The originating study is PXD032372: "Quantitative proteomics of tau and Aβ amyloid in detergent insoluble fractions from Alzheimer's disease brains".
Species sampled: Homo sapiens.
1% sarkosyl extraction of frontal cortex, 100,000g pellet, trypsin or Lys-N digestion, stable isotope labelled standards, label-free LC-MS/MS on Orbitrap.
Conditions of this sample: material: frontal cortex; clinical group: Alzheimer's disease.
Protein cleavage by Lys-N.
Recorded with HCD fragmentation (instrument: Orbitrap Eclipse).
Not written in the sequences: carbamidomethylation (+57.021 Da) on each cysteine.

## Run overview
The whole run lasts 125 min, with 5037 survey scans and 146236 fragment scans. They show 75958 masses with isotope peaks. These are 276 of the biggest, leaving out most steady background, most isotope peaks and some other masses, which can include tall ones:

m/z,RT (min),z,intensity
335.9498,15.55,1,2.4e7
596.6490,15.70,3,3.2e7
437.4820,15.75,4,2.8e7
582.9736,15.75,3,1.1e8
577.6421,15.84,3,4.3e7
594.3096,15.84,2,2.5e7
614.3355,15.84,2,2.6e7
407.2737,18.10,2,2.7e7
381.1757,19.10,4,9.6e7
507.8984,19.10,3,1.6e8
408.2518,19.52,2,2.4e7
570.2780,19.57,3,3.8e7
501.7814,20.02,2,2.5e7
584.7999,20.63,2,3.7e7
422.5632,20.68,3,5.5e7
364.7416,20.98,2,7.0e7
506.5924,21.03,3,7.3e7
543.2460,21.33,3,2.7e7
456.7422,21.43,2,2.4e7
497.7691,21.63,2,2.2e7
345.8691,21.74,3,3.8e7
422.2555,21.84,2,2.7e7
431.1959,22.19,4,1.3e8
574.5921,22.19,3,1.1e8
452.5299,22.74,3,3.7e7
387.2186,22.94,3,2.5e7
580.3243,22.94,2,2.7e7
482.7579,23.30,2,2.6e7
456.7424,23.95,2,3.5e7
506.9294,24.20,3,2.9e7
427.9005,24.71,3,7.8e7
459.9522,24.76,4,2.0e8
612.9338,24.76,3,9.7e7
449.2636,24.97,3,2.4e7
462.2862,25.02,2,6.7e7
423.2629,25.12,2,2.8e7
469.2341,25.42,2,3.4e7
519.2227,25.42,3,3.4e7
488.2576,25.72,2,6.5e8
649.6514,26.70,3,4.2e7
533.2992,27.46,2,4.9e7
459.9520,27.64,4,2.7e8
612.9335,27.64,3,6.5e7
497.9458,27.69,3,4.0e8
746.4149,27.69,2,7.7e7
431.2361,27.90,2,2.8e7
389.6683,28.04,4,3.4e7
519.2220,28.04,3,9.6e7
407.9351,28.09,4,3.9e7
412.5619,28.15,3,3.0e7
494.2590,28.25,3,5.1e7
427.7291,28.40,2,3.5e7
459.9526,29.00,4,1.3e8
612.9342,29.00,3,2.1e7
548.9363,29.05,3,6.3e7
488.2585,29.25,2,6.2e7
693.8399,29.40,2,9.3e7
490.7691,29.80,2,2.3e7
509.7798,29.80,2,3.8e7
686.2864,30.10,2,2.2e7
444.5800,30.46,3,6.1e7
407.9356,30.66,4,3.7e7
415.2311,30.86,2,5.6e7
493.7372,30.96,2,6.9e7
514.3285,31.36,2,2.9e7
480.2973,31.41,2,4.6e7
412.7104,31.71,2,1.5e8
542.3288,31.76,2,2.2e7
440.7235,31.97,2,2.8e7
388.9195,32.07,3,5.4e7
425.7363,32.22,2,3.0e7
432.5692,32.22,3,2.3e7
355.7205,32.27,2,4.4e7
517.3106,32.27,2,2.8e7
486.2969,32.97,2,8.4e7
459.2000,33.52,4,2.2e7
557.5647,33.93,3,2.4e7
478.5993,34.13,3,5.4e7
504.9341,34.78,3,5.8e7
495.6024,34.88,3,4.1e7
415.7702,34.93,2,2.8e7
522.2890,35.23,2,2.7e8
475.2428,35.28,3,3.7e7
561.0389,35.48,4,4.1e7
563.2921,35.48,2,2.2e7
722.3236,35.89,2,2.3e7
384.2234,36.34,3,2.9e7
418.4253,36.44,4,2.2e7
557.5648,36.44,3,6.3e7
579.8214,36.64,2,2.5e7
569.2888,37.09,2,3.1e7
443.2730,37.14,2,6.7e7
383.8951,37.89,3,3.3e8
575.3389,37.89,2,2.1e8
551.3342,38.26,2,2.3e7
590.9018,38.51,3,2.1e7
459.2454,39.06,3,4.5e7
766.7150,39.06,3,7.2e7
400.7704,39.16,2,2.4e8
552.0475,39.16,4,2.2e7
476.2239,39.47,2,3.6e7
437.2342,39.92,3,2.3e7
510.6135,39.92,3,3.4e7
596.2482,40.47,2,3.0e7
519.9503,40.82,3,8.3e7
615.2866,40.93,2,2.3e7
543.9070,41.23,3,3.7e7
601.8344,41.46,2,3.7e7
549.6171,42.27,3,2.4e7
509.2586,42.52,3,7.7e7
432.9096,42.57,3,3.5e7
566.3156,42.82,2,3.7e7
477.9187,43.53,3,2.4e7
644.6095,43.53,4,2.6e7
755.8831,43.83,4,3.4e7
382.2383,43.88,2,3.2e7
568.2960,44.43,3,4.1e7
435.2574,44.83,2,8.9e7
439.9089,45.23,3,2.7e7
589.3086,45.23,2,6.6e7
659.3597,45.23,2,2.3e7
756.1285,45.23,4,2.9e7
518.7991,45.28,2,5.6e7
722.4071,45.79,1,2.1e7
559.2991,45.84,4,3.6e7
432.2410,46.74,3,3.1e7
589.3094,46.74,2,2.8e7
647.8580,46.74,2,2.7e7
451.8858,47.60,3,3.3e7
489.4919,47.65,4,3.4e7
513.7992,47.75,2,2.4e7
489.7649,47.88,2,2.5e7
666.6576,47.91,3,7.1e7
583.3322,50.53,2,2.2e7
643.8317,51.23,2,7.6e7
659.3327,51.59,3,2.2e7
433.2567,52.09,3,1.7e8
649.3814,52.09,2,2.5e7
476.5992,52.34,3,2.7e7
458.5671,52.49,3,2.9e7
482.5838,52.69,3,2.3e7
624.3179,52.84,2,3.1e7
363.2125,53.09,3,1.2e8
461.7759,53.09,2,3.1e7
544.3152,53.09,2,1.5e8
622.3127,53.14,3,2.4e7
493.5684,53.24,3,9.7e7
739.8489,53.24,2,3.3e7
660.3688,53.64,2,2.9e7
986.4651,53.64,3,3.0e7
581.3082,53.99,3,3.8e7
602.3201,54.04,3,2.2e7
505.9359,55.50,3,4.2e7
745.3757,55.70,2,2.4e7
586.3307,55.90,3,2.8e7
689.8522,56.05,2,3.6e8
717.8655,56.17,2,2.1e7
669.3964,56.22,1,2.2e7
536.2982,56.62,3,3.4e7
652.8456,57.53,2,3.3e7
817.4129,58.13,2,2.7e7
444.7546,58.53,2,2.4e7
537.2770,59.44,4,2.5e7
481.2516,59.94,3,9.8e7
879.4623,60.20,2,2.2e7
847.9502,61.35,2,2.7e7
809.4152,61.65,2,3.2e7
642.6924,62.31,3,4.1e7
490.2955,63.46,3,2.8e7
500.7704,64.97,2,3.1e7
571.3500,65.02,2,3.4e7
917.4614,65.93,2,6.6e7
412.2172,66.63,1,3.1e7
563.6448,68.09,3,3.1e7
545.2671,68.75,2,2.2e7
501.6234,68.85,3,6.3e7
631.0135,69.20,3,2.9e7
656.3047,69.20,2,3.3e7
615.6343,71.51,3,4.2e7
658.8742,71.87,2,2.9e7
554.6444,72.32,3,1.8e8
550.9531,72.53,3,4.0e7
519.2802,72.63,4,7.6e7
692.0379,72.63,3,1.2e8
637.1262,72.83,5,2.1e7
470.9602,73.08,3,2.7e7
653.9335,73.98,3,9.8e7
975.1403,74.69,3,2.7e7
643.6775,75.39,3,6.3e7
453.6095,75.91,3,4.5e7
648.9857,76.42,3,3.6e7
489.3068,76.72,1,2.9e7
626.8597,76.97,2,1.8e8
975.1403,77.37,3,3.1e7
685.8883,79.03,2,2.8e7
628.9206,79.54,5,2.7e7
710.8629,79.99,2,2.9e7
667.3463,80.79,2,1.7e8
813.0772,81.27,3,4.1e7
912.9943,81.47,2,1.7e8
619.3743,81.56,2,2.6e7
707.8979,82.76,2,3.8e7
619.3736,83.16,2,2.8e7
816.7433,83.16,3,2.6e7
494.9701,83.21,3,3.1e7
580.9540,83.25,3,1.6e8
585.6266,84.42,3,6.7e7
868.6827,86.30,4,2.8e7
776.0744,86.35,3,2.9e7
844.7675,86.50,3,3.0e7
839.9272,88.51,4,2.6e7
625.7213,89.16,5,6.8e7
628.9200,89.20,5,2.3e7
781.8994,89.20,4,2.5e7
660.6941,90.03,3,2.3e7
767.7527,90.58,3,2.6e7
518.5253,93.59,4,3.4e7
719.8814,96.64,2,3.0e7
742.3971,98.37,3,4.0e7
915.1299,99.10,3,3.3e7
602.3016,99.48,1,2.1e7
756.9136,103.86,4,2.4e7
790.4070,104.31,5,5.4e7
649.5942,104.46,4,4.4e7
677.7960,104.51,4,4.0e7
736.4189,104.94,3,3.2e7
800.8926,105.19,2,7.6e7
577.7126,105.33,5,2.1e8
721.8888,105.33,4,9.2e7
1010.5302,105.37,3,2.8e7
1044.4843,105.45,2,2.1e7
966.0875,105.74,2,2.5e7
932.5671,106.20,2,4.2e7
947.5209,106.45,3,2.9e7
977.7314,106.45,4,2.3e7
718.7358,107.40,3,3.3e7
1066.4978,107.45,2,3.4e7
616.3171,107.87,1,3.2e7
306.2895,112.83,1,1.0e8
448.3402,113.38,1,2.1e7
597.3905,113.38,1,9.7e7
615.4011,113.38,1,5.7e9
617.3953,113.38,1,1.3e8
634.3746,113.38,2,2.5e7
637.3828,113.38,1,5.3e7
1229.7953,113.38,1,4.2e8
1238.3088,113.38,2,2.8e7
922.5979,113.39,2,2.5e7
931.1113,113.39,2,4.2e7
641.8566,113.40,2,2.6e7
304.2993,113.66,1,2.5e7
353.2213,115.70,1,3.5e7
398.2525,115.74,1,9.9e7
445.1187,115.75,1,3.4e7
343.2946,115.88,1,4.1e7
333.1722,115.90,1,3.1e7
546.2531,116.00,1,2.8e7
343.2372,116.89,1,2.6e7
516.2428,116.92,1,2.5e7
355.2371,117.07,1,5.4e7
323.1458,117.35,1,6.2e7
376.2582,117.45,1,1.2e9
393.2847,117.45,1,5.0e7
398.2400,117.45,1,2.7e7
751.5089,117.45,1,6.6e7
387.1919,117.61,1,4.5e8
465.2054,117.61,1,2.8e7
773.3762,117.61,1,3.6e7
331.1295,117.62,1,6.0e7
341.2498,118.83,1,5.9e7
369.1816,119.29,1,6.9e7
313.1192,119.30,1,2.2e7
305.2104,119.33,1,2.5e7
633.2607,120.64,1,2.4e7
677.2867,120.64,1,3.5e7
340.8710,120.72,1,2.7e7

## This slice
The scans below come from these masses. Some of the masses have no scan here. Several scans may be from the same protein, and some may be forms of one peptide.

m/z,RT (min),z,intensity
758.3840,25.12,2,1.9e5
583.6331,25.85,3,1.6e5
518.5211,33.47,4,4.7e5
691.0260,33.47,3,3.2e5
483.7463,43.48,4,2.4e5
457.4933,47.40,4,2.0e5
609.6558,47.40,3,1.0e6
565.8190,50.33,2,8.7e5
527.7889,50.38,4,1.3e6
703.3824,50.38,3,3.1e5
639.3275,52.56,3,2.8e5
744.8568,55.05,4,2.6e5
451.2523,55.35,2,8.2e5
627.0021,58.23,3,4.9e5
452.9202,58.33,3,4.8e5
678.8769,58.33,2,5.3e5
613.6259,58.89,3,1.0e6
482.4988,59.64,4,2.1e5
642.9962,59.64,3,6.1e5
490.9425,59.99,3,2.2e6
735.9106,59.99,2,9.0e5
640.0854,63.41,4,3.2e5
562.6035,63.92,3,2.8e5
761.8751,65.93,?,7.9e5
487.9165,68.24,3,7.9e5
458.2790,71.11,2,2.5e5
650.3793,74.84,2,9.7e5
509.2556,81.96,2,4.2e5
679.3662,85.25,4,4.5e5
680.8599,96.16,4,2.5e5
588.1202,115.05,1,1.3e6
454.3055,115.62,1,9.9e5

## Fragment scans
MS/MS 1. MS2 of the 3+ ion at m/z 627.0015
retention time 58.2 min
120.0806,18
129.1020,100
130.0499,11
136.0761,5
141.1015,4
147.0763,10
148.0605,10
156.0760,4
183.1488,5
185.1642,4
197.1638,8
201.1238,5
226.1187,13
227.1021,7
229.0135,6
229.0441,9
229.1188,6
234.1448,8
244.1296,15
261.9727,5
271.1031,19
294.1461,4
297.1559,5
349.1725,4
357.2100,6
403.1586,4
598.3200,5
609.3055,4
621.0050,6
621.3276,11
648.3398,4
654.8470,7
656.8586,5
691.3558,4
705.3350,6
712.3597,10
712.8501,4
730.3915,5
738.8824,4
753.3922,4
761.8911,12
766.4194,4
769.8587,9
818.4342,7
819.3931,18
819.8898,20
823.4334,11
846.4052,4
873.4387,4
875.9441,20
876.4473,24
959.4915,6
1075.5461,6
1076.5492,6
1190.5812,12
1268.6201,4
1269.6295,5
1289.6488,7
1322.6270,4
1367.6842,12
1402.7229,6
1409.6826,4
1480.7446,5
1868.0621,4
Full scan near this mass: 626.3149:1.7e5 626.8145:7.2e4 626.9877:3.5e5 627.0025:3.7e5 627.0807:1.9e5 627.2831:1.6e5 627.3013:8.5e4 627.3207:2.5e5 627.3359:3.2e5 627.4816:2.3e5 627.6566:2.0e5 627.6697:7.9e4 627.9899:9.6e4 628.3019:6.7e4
Peaks accounted for: imm. F = 120.0806, b2-H2O = 226.1187, b2-NH3 = 227.1021, y2 = 234.1448, b2 = 244.1296, y3 = 349.1725, b3 = 357.2100, precursor-H2O+++ = 621.0050, precursor-NH3+++ = 621.3276, b12-NH3++ = 648.3398, y12++ = 654.8470, b12++ = 656.8586, y13++ = 712.3597, b13++ = 730.3915, y14-NH3++ = 753.3922, y14++ = 761.8911, y15++ = 818.4342, b15++ = 823.4334, y16++ = 875.9441, y16++ iso1 = 876.4473
Interpretation: KDIVN(deam)GLRSVQTFADKS
Estimated probability: 98%
Source protein: F-actin-capping protein subunit beta (CAPZB, P47756)

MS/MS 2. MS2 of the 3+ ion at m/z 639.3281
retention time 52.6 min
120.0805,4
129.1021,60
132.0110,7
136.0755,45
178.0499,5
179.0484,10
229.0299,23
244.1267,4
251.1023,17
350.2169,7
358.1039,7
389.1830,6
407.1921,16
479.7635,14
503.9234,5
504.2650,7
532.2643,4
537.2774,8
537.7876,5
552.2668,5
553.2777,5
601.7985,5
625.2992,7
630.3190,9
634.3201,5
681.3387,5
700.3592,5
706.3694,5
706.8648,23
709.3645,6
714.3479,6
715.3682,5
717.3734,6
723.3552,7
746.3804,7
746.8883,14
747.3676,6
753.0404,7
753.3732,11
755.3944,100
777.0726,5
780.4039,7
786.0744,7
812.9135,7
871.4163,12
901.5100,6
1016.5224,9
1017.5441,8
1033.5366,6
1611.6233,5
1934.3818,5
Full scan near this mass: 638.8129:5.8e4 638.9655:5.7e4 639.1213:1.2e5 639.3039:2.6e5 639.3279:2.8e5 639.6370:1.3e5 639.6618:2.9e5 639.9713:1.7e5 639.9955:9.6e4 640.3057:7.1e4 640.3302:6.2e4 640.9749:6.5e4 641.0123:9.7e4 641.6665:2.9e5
Peaks accounted for: imm. Y = 136.0755, y6++ = 350.2169, b3-H2O = 389.1830, b3 = 407.1921, y9++ = 479.7635, y10++ = 537.2774, int(PPLED) = 552.2668, y11++ = 601.7985, y13++ = 706.8648, y14-H2O++ = 746.3804, y14-NH3++ = 746.8883, y14++ = 755.3944, y15++ = 812.9135, b16++ = 871.4163, y8 = 901.5100
Interpretation: KYDPPLEDGAMPSARLR
Estimated probability: 99%
Source protein: F-actin-capping protein subunit beta (CAPZB, P47756)

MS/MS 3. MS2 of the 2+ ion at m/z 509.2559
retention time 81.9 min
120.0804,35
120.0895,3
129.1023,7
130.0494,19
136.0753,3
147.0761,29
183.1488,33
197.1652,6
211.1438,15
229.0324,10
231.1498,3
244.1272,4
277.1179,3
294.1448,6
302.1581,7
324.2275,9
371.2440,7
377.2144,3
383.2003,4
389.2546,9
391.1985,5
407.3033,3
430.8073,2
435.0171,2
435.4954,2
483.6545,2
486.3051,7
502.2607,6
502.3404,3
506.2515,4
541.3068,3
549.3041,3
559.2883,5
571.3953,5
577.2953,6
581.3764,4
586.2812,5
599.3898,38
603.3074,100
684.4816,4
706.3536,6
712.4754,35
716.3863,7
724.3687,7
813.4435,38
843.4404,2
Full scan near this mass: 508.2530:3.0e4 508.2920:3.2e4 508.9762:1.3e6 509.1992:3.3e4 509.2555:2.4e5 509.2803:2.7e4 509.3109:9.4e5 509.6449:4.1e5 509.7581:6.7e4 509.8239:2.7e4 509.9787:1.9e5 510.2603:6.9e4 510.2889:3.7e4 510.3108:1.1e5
Peaks accounted for: imm. F = 120.0804, y1-NH3 = 130.0494, y1 = 147.0761, b2 = 244.1272, y2-NH3 = 277.1179, y2 = 294.1448, b3 = 391.1985, a5 = 549.3041, b5-H2O = 559.2883, b5 = 577.2953, b6-H2O = 706.3536, b6 = 724.3687
Interpretation: KDFSVFFQ
Estimated probability: 95%
Source protein: Mitochondrial proton/calcium exchanger protein (LETM1, O95202)
Another precursor seems to contribute: KFIPLIPIPERTT, 3+, precursor 508.98. Ions: y3 = 377.2144, b3 = 389.2546, b4 = 486.3051, b5 = 599.3898, y5 = 603.3074, b6 = 712.4754, y7 = 813.4435

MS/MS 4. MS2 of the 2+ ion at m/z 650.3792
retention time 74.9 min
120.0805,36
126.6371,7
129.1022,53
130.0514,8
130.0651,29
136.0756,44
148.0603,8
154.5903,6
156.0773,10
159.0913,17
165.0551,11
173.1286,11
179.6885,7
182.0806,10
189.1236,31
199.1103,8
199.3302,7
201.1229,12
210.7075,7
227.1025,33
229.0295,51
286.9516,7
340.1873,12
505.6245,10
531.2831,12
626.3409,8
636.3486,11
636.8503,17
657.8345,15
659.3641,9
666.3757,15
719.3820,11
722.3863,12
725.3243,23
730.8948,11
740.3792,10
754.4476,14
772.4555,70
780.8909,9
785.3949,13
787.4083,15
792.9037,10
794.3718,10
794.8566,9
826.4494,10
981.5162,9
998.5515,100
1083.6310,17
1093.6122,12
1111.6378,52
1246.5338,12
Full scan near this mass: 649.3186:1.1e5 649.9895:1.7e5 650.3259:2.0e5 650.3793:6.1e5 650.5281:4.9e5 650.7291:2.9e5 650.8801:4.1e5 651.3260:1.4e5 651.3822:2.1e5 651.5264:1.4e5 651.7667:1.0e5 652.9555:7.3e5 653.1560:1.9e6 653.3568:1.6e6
Peaks accounted for: y2 = 189.1236, b2-NH3 = 199.1103, int(LPE) = 340.1873, b7-H2O = 754.4476, b7 = 772.4555, b9-NH3 = 981.5162, b9 = 998.5515, b10 = 1111.6378
Interpretation: KSTLQTLPEIVA
Estimated probability: 90%
Source protein: Mitochondrial proton/calcium exchanger protein (LETM1, O95202)

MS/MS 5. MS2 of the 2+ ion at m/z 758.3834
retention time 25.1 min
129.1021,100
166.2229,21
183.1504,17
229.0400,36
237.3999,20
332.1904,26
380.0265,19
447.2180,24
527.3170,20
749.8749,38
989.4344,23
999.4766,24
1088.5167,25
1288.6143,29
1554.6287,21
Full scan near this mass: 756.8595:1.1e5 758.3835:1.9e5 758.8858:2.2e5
Peaks accounted for: y3 = 332.1904, y4 = 447.2180, b5 = 527.3170, precursor-NH3++ = 749.8749, y10 = 1088.5167
Interpretation: KVAEVEGEQVDNKA
Estimated probability: 90%
Source protein: Mitochondrial proton/calcium exchanger protein (LETM1, O95202)

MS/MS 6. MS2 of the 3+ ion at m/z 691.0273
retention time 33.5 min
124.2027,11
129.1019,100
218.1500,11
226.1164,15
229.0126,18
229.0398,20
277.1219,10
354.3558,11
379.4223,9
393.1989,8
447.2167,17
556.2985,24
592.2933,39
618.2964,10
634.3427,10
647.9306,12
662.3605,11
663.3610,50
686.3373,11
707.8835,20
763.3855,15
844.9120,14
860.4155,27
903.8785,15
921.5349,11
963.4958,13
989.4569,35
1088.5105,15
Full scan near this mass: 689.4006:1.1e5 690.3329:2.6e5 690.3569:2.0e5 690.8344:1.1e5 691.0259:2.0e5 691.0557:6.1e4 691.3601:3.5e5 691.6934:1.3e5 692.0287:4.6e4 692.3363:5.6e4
Peaks accounted for: y2 = 218.1500, y7-H2O++ = 393.1989, y4 = 447.2167, b5 = 556.2985, b14++ = 763.3855, y8 = 860.4155, y9 = 989.4569, y10 = 1088.5105
Interpretation: KEAQVKVAEVEGEQVDNKA
Estimated probability: 90%
Source protein: Mitochondrial proton/calcium exchanger protein (LETM1, O95202)

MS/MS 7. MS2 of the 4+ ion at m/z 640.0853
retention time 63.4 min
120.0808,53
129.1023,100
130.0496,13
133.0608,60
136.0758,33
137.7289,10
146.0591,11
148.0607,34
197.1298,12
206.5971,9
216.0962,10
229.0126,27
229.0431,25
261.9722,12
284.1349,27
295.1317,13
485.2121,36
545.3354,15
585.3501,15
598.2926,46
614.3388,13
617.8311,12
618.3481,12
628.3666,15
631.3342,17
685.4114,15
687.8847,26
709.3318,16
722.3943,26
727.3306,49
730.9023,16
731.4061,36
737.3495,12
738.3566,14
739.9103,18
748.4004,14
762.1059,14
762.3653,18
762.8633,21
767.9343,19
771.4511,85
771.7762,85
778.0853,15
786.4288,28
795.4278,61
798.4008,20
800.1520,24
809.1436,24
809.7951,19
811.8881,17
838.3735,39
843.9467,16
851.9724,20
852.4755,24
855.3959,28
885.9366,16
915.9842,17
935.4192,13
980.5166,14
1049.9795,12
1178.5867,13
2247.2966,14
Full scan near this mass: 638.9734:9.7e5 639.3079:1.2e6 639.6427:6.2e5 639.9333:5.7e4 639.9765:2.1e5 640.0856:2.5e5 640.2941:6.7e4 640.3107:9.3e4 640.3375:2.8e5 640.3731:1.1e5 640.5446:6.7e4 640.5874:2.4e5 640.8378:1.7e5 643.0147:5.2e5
Peaks accounted for: y1-NH3 = 130.0496, y2 = 284.1349, y4 = 485.2121, b5 = 545.3354, y5 = 598.2926, b6-H2O = 628.3666, b11++ = 631.3342, b12++ = 687.8847, y6-H2O = 709.3318, b13-H2O++ = 722.3943, y6 = 727.3306, b13++ = 731.4061, b14-H2O++ = 786.4288, b14++ = 795.4278, y7-NH3 = 838.3735, b15++ = 851.9724, b15++ iso1 = 852.4755, y7 = 855.3959, b16++ = 915.9842, b17++ = 980.5166
Interpretation: KTTTLTTTQRELSQLQELSNHQ
Estimated probability: 90%
Source protein: Kinesin heavy chain isoform 5C (KIF5C, O60282)

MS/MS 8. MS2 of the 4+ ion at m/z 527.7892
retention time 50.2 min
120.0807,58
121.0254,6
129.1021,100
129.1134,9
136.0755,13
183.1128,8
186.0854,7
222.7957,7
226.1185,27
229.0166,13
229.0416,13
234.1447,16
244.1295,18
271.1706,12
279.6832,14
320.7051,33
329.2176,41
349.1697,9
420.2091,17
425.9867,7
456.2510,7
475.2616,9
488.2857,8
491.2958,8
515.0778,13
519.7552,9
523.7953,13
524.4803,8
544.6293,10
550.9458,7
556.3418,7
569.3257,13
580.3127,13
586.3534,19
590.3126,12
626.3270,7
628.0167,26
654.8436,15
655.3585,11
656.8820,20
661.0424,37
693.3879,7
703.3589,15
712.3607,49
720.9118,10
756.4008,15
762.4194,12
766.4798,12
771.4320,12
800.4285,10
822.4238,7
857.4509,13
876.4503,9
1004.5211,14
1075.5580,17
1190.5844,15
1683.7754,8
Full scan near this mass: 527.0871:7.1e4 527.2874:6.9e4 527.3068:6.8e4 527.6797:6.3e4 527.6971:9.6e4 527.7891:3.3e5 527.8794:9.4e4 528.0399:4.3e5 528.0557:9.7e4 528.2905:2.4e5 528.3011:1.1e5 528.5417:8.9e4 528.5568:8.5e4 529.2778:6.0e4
Against scan 1, this peptide measures about 229.15 Da heavier. The peaks in common include that scan's y2, y3, y12++ and y13++. Shifted by that mass, divided by the ion's charge: that scan's b3 to 586.3534 (b5 here), b12++ to 771.4320 (b14++ here).
Peaks accounted for: imm. F = 120.0807, imm. R = 129.1134, y2 = 234.1447, y3 = 349.1697, y4 = 420.2091, b4-NH3 = 456.2510, b5-NH3 = 569.3257, b5 = 586.3534, y11++ = 626.3270, y12++ = 654.8436, b12++ = 656.8820, y13-H2O++ = 703.3589, y13++ = 712.3607, b13++ = 720.9118, b14-H2O++ = 762.4194, b14++ = 771.4320
Interpretation: KTKDIVN(deam)GLRSVQTFADKS
Estimated probability: 98%
Source protein: F-actin-capping protein subunit beta (CAPZB, P47756)

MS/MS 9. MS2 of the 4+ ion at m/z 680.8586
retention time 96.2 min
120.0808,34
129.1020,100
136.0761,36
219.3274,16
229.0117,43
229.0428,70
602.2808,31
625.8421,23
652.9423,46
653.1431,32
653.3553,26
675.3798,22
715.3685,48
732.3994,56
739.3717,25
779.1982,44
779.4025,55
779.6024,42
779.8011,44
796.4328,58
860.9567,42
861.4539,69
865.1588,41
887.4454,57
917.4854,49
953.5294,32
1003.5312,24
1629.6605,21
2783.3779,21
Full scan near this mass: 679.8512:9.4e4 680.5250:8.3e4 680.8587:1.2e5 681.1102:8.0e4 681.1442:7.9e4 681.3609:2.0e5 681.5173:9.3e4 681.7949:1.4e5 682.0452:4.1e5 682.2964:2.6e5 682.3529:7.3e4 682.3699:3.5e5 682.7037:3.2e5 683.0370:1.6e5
Peaks accounted for: imm. Y = 136.0761, b5 = 602.2808, y10++ = 625.8421, y11++ = 675.3798, b6 = 715.3685, y12++ = 732.3994, y6 = 739.3717, y13++ = 796.4328, y14++ = 860.9567, b15-H2O++ = 861.4539, b8 = 887.4454, y15++ = 917.4854, y17++ = 1003.5312
Interpretation: KSEQEITALEQNVIRLESQVSRY
Estimated probability: 90%
Source protein: Isoform 4 of Leucine-rich repeat flightless-interacting protein 1 (LRRFIP1, Q32MZ4-4)

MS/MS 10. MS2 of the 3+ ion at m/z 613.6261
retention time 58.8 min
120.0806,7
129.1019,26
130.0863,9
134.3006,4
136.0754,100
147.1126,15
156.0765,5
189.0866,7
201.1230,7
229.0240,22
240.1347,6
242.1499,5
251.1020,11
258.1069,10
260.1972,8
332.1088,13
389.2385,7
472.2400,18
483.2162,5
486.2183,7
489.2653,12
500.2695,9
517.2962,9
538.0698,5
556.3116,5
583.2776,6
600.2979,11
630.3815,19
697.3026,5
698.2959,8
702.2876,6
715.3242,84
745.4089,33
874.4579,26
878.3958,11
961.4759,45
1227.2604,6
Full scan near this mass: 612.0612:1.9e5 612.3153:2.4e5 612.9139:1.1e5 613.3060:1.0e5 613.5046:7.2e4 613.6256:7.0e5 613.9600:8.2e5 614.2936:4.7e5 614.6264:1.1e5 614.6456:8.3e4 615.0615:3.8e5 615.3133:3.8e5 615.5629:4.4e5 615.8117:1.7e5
Peaks accounted for: y1-H2O = 129.1019, y1-NH3 = 130.0863, imm. Y = 136.0754, y1 = 147.1126, b2-H2O = 240.1347, int(LQ) = 242.1499, int(YS) = 251.1020, int(QE) = 258.1069, y2 = 260.1972, int(SED) = 332.1088, y3 = 389.2385, b4 = 472.2400, b8++ = 483.2162, int(EDLQ) = 486.2183, y4-NH3 = 500.2695, y4 = 517.2962, b5-NH3 = 583.2776, b5 = 600.2979, y5 = 630.3815, b6-NH3 = 698.2959, b6 = 715.3242, y6 = 745.4089, y7 = 874.4579, b7 = 878.3958, y8 = 961.4759
Interpretation: KEDVQDYSEDLQEIK
Estimated probability: 99%
Source protein: Mitochondrial proton/calcium exchanger protein (LETM1, O95202)

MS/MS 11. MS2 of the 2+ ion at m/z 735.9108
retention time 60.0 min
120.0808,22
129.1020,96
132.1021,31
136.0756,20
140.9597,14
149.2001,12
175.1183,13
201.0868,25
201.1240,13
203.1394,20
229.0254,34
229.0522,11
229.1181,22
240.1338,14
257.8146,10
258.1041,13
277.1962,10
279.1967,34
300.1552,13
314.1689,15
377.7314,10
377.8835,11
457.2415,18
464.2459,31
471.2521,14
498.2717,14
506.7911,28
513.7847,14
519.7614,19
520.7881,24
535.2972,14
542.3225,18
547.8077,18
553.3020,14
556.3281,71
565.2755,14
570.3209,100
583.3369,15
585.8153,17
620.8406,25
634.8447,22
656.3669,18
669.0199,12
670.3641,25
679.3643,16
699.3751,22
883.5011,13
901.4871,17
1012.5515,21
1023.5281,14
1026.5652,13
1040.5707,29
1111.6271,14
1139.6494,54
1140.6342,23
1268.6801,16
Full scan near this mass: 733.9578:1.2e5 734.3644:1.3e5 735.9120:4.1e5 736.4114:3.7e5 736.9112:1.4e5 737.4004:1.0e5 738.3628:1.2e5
Peaks accounted for: y1 = 132.1021, y2 = 203.1394, b2-NH3 = 240.1338, int(VEA) = 300.1552, y3-H2O = 314.1689, b4 = 457.2415, b8++ = 464.2459, int(LKND) = 471.2521, b9++ = 520.7881, b5-NH3 = 553.3020, b5 = 570.3209, b11++ = 634.8447, b12++ = 670.3641, y8-H2O = 883.5011, y8 = 901.4871, b9-NH3 = 1023.5281, b9 = 1040.5707, b10 = 1139.6494, b11 = 1268.6801
Interpretation: KQEALKNDLVEAL
Estimated probability: 99%
Source protein: F-actin-capping protein subunit beta (CAPZB, P47756)

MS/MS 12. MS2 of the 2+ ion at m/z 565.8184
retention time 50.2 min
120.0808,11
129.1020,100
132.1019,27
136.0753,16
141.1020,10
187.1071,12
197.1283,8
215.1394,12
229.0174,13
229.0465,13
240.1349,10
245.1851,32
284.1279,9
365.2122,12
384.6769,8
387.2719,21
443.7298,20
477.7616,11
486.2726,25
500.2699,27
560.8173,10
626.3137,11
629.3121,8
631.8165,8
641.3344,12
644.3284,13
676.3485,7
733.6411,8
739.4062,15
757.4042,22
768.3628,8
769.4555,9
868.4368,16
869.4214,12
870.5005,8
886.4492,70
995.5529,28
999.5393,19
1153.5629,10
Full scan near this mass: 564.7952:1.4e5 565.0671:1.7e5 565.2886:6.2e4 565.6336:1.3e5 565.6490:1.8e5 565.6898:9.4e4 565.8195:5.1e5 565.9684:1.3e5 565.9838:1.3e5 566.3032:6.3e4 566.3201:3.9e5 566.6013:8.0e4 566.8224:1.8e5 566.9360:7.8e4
Peaks accounted for: y1 = 132.1019, b2-H2O = 240.1349, y2 = 245.1851, b7++ = 443.7298, b8++ = 500.2699, b5-H2O = 626.3137, b5 = 644.3284, b6-H2O = 739.4062, b6 = 757.4042, b7-H2O = 868.4368, b7-NH3 = 869.4214, b7 = 886.4492, b8 = 999.5393
Interpretation: KEKEELELL
Estimated probability: 90%
Source protein: Mitochondrial proton/calcium exchanger protein (LETM1, O95202)

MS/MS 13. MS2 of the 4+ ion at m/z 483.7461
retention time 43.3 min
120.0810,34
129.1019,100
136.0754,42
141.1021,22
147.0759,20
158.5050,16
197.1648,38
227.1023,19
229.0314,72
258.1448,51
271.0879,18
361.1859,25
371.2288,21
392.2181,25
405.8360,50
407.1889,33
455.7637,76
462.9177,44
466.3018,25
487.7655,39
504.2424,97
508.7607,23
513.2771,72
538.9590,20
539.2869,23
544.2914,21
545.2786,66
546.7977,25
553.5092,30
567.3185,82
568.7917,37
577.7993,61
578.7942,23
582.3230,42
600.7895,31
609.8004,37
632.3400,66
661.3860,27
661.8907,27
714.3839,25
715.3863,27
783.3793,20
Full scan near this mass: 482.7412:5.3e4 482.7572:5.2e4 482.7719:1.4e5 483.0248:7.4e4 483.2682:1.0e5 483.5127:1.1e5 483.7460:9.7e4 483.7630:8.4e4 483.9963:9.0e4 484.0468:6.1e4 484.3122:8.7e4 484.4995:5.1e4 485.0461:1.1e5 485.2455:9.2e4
Compared with scan 2, this peptide measures about 15.99 Da heavier. The peaks in common include that scan's b3. Moved by the same mass, divided by the ion's charge: that scan's y9++ to 487.7655, y10++ to 545.2786, y11++ to 609.8004.
Peaks accounted for: imm. Y = 136.0754, b3 = 407.1889, y9-CH4SO++ = 455.7637, y9++ = 487.7655, b4 = 504.2424, y10-CH4SO++ = 513.2771, y10++ = 545.2786, y11-CH4SO++ = 577.7993, y11-H2O++ = 600.7895, y11++ = 609.8004, b6 = 714.3839
Interpretation: KYDPPLEDGAM(ox)PSARLR
Estimated probability: 90%
Source protein: F-actin-capping protein subunit beta (CAPZB, P47756)

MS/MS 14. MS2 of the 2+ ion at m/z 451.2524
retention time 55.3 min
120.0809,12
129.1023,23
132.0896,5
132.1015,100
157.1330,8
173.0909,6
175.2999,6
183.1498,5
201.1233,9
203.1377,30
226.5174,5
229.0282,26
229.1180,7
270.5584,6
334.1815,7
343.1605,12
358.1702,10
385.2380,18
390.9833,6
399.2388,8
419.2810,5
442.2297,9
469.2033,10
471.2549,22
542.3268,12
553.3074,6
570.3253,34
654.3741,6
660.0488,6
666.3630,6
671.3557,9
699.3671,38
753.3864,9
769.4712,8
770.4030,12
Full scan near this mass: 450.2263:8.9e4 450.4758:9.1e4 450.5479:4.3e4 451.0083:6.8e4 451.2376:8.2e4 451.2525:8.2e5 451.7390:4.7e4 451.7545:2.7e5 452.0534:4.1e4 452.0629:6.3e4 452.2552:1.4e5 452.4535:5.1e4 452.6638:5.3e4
Relative to scan 11, this peptide measures about 569.32 Da lighter. The peaks in common include scan 11's y1 and y2. Moved by the same mass: that scan's b9 to 471.2549 (b4 here), b10 to 570.3253 (b5 here), b11 to 699.3671 (b6 here).
Peaks accounted for: y1 = 132.1015, int(DL-CO) = 201.1233, y2 = 203.1377, int(DL) = 229.1180, int(NDL) = 343.1605, b3 = 358.1702, int(NDLV) = 442.2297, b4 = 471.2549, a5 = 542.3268, b5 = 570.3253, b6 = 699.3671, b7-NH3 = 753.3864, b7 = 770.4030
Interpretation: KNDLVEAL
Estimated probability: 99%
Source protein: F-actin-capping protein subunit beta (CAPZB, P47756)

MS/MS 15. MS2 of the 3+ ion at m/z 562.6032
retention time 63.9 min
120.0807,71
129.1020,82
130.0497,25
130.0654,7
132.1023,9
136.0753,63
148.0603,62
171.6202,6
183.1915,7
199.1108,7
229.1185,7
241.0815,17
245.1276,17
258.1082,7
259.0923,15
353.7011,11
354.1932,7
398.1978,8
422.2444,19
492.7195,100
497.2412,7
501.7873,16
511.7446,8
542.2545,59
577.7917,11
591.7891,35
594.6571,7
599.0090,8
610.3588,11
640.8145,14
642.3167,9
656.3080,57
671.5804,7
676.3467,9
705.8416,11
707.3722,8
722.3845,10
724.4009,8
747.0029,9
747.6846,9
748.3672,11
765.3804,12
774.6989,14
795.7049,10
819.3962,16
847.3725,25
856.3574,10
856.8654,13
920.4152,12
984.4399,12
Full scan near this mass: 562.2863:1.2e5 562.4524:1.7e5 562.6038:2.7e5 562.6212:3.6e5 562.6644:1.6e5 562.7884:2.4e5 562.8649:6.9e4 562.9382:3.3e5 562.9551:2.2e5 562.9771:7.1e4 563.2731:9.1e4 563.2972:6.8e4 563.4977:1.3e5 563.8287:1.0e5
Peaks accounted for: y1-H2O = 130.0497, y1 = 148.0603, int(VE) = 229.1185, y2-H2O = 258.1082, y2-NH3 = 259.0923, b8++ = 492.7195, b9++ = 542.2545, y10++ = 577.7917, b10++ = 591.7891, b11++ = 656.3080, b12++ = 705.8416, b7 = 847.3725, b8 = 984.4399
Interpretation: KGCWDSIHVVEVQE
Estimated probability: 99%
Source protein: F-actin-capping protein subunit beta (CAPZB, P47756)

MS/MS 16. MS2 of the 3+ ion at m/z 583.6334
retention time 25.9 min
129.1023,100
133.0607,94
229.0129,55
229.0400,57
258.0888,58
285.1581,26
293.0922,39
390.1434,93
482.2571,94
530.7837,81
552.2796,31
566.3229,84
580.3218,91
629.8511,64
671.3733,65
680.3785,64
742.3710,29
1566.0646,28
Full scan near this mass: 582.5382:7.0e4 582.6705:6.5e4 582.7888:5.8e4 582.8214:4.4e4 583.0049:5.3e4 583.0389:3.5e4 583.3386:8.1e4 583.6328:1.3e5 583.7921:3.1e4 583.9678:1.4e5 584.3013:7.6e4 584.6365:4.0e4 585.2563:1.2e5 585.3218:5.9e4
Peaks accounted for: y1 = 133.0607, int(PC) = 258.0888, y2 = 293.0922, y3 = 390.1434, b8++ = 482.2571, b9++ = 530.7837, b10++ = 580.3218, b11++ = 629.8511, b12-H2O++ = 671.3733, b12++ = 680.3785
Interpretation: KRELHGQNPVVTPCN
Estimated probability: 99%
Source protein: Cleavage and polyadenylation specificity factor subunit 6 (CPSF6, Q16630)

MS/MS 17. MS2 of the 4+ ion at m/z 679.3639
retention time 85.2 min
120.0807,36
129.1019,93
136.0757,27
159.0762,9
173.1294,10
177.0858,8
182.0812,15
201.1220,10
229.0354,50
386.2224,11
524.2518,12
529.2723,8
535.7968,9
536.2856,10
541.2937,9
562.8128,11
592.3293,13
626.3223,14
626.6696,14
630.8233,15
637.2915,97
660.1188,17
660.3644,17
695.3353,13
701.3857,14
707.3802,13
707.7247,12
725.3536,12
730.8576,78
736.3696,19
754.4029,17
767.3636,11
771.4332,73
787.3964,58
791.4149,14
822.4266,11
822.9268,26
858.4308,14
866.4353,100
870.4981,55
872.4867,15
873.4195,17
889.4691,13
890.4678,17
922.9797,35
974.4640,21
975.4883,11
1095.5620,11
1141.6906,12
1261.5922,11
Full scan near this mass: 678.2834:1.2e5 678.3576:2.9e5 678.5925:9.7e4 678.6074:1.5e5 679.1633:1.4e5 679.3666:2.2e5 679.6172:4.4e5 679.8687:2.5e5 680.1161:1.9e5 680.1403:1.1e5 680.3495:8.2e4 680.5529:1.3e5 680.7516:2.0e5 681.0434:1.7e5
Peaks accounted for: imm. Y = 136.0757, int(SA) = 159.0762, int(SL-CO) = 173.1294, int(SL) = 201.1220, b8++ = 386.2224, b12-NH3++ = 562.8128, y11++ = 630.8233, y5 = 637.2915, b20+++ = 660.3644, y12++ = 695.3353, y13++ = 730.8576, y6 = 736.3696, b8-NH3 = 754.4029, b8 = 771.4332, y14++ = 787.3964, y15++ = 822.9268, y16++ = 866.4353, b9 = 870.4981, y7 = 873.4195, y17++ = 922.9797, y8 = 974.4640
Interpretation: KSLSALGNVISALAEGTKTHVPYRDS
Estimated probability: 90%
Source protein: Kinesin heavy chain isoform 5C (KIF5C, O60282)

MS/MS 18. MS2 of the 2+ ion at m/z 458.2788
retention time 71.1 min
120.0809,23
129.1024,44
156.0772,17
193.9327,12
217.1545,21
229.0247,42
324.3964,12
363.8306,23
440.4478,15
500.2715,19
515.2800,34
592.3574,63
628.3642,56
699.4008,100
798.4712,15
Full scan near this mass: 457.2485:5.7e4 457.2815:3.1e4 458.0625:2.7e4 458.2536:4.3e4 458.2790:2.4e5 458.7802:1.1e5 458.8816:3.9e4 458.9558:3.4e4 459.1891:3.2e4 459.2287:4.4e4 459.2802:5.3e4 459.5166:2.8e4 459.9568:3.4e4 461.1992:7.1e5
Peaks accounted for: y2 = 217.1545, b5 = 515.2800, b6 = 628.3642, b7 = 699.4008, b8 = 798.4712
Interpretation: KADSLLAVV
Estimated probability: 99%
Source protein: Scaffold attachment factor B1 (SAFB, Q15424) (or a close relative)

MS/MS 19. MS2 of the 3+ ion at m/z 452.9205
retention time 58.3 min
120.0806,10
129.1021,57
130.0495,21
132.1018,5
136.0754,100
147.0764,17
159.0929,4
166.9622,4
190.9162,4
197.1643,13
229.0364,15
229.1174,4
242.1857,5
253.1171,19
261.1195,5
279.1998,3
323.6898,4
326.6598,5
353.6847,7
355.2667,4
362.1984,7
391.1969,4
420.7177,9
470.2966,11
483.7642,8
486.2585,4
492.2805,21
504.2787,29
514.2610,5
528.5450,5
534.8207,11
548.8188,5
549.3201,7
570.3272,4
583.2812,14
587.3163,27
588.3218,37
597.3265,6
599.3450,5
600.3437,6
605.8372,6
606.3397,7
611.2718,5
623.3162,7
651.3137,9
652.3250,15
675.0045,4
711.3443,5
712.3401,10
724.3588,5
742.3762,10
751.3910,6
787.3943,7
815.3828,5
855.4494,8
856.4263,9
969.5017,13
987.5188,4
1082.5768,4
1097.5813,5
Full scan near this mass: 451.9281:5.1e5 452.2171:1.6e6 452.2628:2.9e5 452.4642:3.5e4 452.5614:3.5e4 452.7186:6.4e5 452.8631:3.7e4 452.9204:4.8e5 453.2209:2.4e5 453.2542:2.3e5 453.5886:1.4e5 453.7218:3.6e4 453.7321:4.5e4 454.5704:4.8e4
Peaks accounted for: y1-NH3 = 130.0495, y1 = 147.0764, b2 = 242.1857, y2 = 261.1195, b3 = 355.2667, b4 = 470.2966, b8-NH3++ = 483.7642, b8++ = 492.2805, b9++ = 548.8188, b9++ iso1 = 549.3201, b10-NH3++ = 597.3265, b5 = 599.3450, b10++ = 605.8372, b10++ iso1 = 606.3397
Interpretation: KIIDEIRDLNQ
Estimated probability: 99%
Source protein: Kinesin heavy chain isoform 5C (KIF5C, O60282)

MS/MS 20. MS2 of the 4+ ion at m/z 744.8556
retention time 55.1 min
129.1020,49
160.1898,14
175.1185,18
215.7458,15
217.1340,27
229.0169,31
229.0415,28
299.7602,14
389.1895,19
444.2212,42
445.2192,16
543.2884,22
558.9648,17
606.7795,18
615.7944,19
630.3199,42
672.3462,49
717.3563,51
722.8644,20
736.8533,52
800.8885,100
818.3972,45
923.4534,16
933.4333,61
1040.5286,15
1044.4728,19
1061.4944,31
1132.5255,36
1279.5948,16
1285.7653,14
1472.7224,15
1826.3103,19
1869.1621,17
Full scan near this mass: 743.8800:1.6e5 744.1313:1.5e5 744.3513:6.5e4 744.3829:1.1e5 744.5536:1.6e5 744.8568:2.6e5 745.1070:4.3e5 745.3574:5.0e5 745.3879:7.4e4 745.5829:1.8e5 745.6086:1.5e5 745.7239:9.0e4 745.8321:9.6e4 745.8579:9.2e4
Peaks accounted for: y1 = 175.1185, y4 = 444.2212, y5 = 543.2884, b11-H2O++ = 606.7795, b11++ = 615.7944, y6 = 630.3199, b12++ = 672.3462, y7 = 717.3563, b13++ = 736.8533, b14++ = 800.8885, y8 = 818.3972, y9 = 933.4333, y10-NH3 = 1044.4728, y10 = 1061.4944, y11 = 1132.5255, y12 = 1279.5948, b13 = 1472.7224
Interpretation: KSEPVKEESSELEQPFAQDTSSVGPDR
Estimated probability: 99%
Source protein: Scaffold attachment factor B1 (SAFB, Q15424) (or a close relative)

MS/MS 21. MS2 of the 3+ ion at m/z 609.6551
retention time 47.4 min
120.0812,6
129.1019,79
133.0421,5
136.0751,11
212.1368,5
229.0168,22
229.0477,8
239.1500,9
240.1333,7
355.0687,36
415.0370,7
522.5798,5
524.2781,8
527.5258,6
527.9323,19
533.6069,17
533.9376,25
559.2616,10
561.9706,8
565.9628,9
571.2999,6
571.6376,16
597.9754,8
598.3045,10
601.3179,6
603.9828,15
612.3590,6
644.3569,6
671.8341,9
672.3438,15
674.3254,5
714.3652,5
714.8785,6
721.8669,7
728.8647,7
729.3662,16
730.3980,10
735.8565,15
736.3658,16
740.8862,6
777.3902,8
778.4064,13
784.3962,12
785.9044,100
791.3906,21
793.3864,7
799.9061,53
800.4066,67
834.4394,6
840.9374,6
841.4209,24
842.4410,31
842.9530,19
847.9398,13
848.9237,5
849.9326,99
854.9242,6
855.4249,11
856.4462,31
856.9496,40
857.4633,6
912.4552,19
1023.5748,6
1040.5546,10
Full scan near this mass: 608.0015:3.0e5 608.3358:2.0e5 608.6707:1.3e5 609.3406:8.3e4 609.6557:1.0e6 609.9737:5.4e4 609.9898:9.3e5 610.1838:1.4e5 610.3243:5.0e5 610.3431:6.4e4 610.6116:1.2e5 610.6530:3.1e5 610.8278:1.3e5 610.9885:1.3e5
Peaks accounted for: b2-H2O++ = 120.0812, imm. C(cam) = 133.0421, b2-H2O = 239.1500, b2-NH3 = 240.1333, int(LRCE) = 559.2616, precursor-NH3+++ = 603.9828, y5 = 674.3254, y12++ = 729.3662, y13-NH3++ = 777.3902, y13++ = 785.9044, b13-NH3++ = 791.3906, b13++ = 799.9061, b13++ iso1 = 800.4066, y14-H2O++ = 840.9374, y14-NH3++ = 841.4209, b14-NH3++ = 847.9398, y14++ = 849.9326, b14++ = 856.4462, b14++ iso1 = 856.9496, b9 = 1040.5546
Interpretation: KQLVRDNADLRCELP
Estimated probability: 99%
Source protein: Kinesin heavy chain isoform 5C (KIF5C, O60282) (or a close relative)

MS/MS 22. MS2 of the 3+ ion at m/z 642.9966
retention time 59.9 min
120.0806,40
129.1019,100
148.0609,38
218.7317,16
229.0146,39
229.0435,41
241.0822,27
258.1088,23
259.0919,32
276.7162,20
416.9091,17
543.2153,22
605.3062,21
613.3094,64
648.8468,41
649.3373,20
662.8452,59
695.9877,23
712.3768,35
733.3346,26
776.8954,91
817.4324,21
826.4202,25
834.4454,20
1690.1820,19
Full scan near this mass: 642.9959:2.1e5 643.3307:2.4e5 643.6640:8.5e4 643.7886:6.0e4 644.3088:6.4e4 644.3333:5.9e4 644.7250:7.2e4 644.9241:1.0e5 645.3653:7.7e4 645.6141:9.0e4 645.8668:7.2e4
Against scan 15, this peptide measures about 241.18 Da heavier. Shared peaks include that scan's y1. Shifted by that mass, divided by the ion's charge: scan 15's b8++ to 613.3094 (b10++ here), b9++ to 662.8452 (b11++ here), b10++ to 712.3768 (b12++ here), b11++ to 776.8954 (b13++ here), b12++ to 826.4202 (b14++ here).
Peaks accounted for: y1 = 148.0609, y2-H2O = 258.1088, y2-NH3 = 259.0919, b10++ = 613.3094, b11++ = 662.8452, b12++ = 712.3768, b13++ = 776.8954, b14-H2O++ = 817.4324, b14++ = 826.4202
Interpretation: KIKGCWDSIHVVEVQE
Estimated probability: 90%
Source protein: F-actin-capping protein subunit beta (CAPZB, P47756)

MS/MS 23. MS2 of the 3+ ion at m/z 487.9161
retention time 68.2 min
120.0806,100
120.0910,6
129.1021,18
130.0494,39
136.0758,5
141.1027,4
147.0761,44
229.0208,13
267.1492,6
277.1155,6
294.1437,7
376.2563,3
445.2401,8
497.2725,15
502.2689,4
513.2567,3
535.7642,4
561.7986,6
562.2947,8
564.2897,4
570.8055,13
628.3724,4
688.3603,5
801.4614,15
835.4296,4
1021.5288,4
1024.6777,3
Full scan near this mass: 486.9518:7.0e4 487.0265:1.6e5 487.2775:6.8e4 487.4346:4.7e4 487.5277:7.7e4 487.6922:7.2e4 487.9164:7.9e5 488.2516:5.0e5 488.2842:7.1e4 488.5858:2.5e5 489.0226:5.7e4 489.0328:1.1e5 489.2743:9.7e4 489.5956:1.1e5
Compared with scan 3, the neutral mass is about 444.23 Da heavier. Recurring here: that scan's y1 and y2. Moved by the same mass: scan 3's b2 to 688.3603 (b7 here), b3 to 835.4296 (b8 here), b5 to 1021.5288 (b10 here).
Peaks accounted for: imm. F = 120.0806, y1-NH3 = 130.0494, y1 = 147.0761, y2-NH3 = 277.1155, y2 = 294.1437, b5 = 445.2401, b7 = 688.3603, b8 = 835.4296, b10 = 1021.5288
Interpretation: KGSATKDFSVFFQ
Estimated probability: 99%
Source protein: Mitochondrial proton/calcium exchanger protein (LETM1, O95202)

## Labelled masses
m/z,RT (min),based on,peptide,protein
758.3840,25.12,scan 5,KVAEVEGEQVDNKA,LETM1
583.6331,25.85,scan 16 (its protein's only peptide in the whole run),KRELHGQNPVVTPCN,CPSF6 (rests on one peptide)
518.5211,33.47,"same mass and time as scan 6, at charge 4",KEAQVKVAEVEGEQVDNKA,LETM1
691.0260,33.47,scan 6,KEAQVKVAEVEGEQVDNKA,LETM1
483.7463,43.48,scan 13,KYDPPLEDGAM(ox)PSARLR,CAPZB
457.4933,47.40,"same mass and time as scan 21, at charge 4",KQLVRDNADLRCELP,KIF5C (or a close relative)
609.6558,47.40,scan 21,KQLVRDNADLRCELP,KIF5C (or a close relative)
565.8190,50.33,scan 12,KEKEELELL,LETM1
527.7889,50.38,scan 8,KTKDIVN(deam)GLRSVQTFADKS,CAPZB
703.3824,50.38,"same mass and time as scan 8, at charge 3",KTKDIVN(deam)GLRSVQTFADKS,CAPZB
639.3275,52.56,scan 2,KYDPPLEDGAMPSARLR,CAPZB
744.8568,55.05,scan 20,KSEPVKEESSELEQPFAQDTSSVGPDR,SAFB (or a close relative)
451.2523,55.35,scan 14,KNDLVEAL,CAPZB
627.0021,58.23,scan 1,KDIVN(deam)GLRSVQTFADKS,CAPZB
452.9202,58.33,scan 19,KIIDEIRDLNQ,KIF5C
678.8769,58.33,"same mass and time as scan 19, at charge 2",KIIDEIRDLNQ,KIF5C
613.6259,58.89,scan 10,KEDVQDYSEDLQEIK,LETM1
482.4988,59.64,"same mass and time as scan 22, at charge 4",KIKGCWDSIHVVEVQE,CAPZB
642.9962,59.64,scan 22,KIKGCWDSIHVVEVQE,CAPZB
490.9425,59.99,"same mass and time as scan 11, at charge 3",KQEALKNDLVEAL,CAPZB
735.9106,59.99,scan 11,KQEALKNDLVEAL,CAPZB
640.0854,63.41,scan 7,KTTTLTTTQRELSQLQELSNHQ,KIF5C
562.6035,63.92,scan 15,KGCWDSIHVVEVQE,CAPZB
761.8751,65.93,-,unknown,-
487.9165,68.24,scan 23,KGSATKDFSVFFQ,LETM1
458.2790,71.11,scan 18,KADSLLAVV,SAFB (or a close relative)
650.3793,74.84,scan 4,KSTLQTLPEIVA,LETM1
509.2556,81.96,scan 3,KDFSVFFQ,LETM1
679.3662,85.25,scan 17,KSLSALGNVISALAEGTKTHVPYRDS,KIF5C
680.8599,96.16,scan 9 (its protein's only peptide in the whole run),KSEQEITALEQNVIRLESQVSRY,LRRFIP1 (rests on one peptide)
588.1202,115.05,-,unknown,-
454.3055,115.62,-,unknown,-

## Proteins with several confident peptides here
- Scans 1, 2, 8, 11, 13, 14, 15 and 22: 7 peptides of F-actin-capping protein subunit beta (CAPZB, P47756). These scans cover residues 78-94, 143-158 and 235-266 of its 272 residues.
- Scans 3, 4, 5, 6, 10, 12 and 23: 7 peptides of Mitochondrial proton/calcium exchanger protein (LETM1, O95202). These scans cover residues 279-291, 434-464 and 564-587 of its 739 residues.
- Scans 7, 17, 19 and 21: 4 peptides of Kinesin heavy chain isoform 5C (KIF5C, O60282). These scans cover residues 257-282, 522-543, 730-740 and 849-863 of its 957 residues. 1 of the peptides could also come from a close relative.
- Scans 18 and 20: 2 peptides of Scaffold attachment factor B1 (SAFB, Q15424). These scans cover residues 226-252 and 285-293 of its 915 residues. Each could also come from a close relative.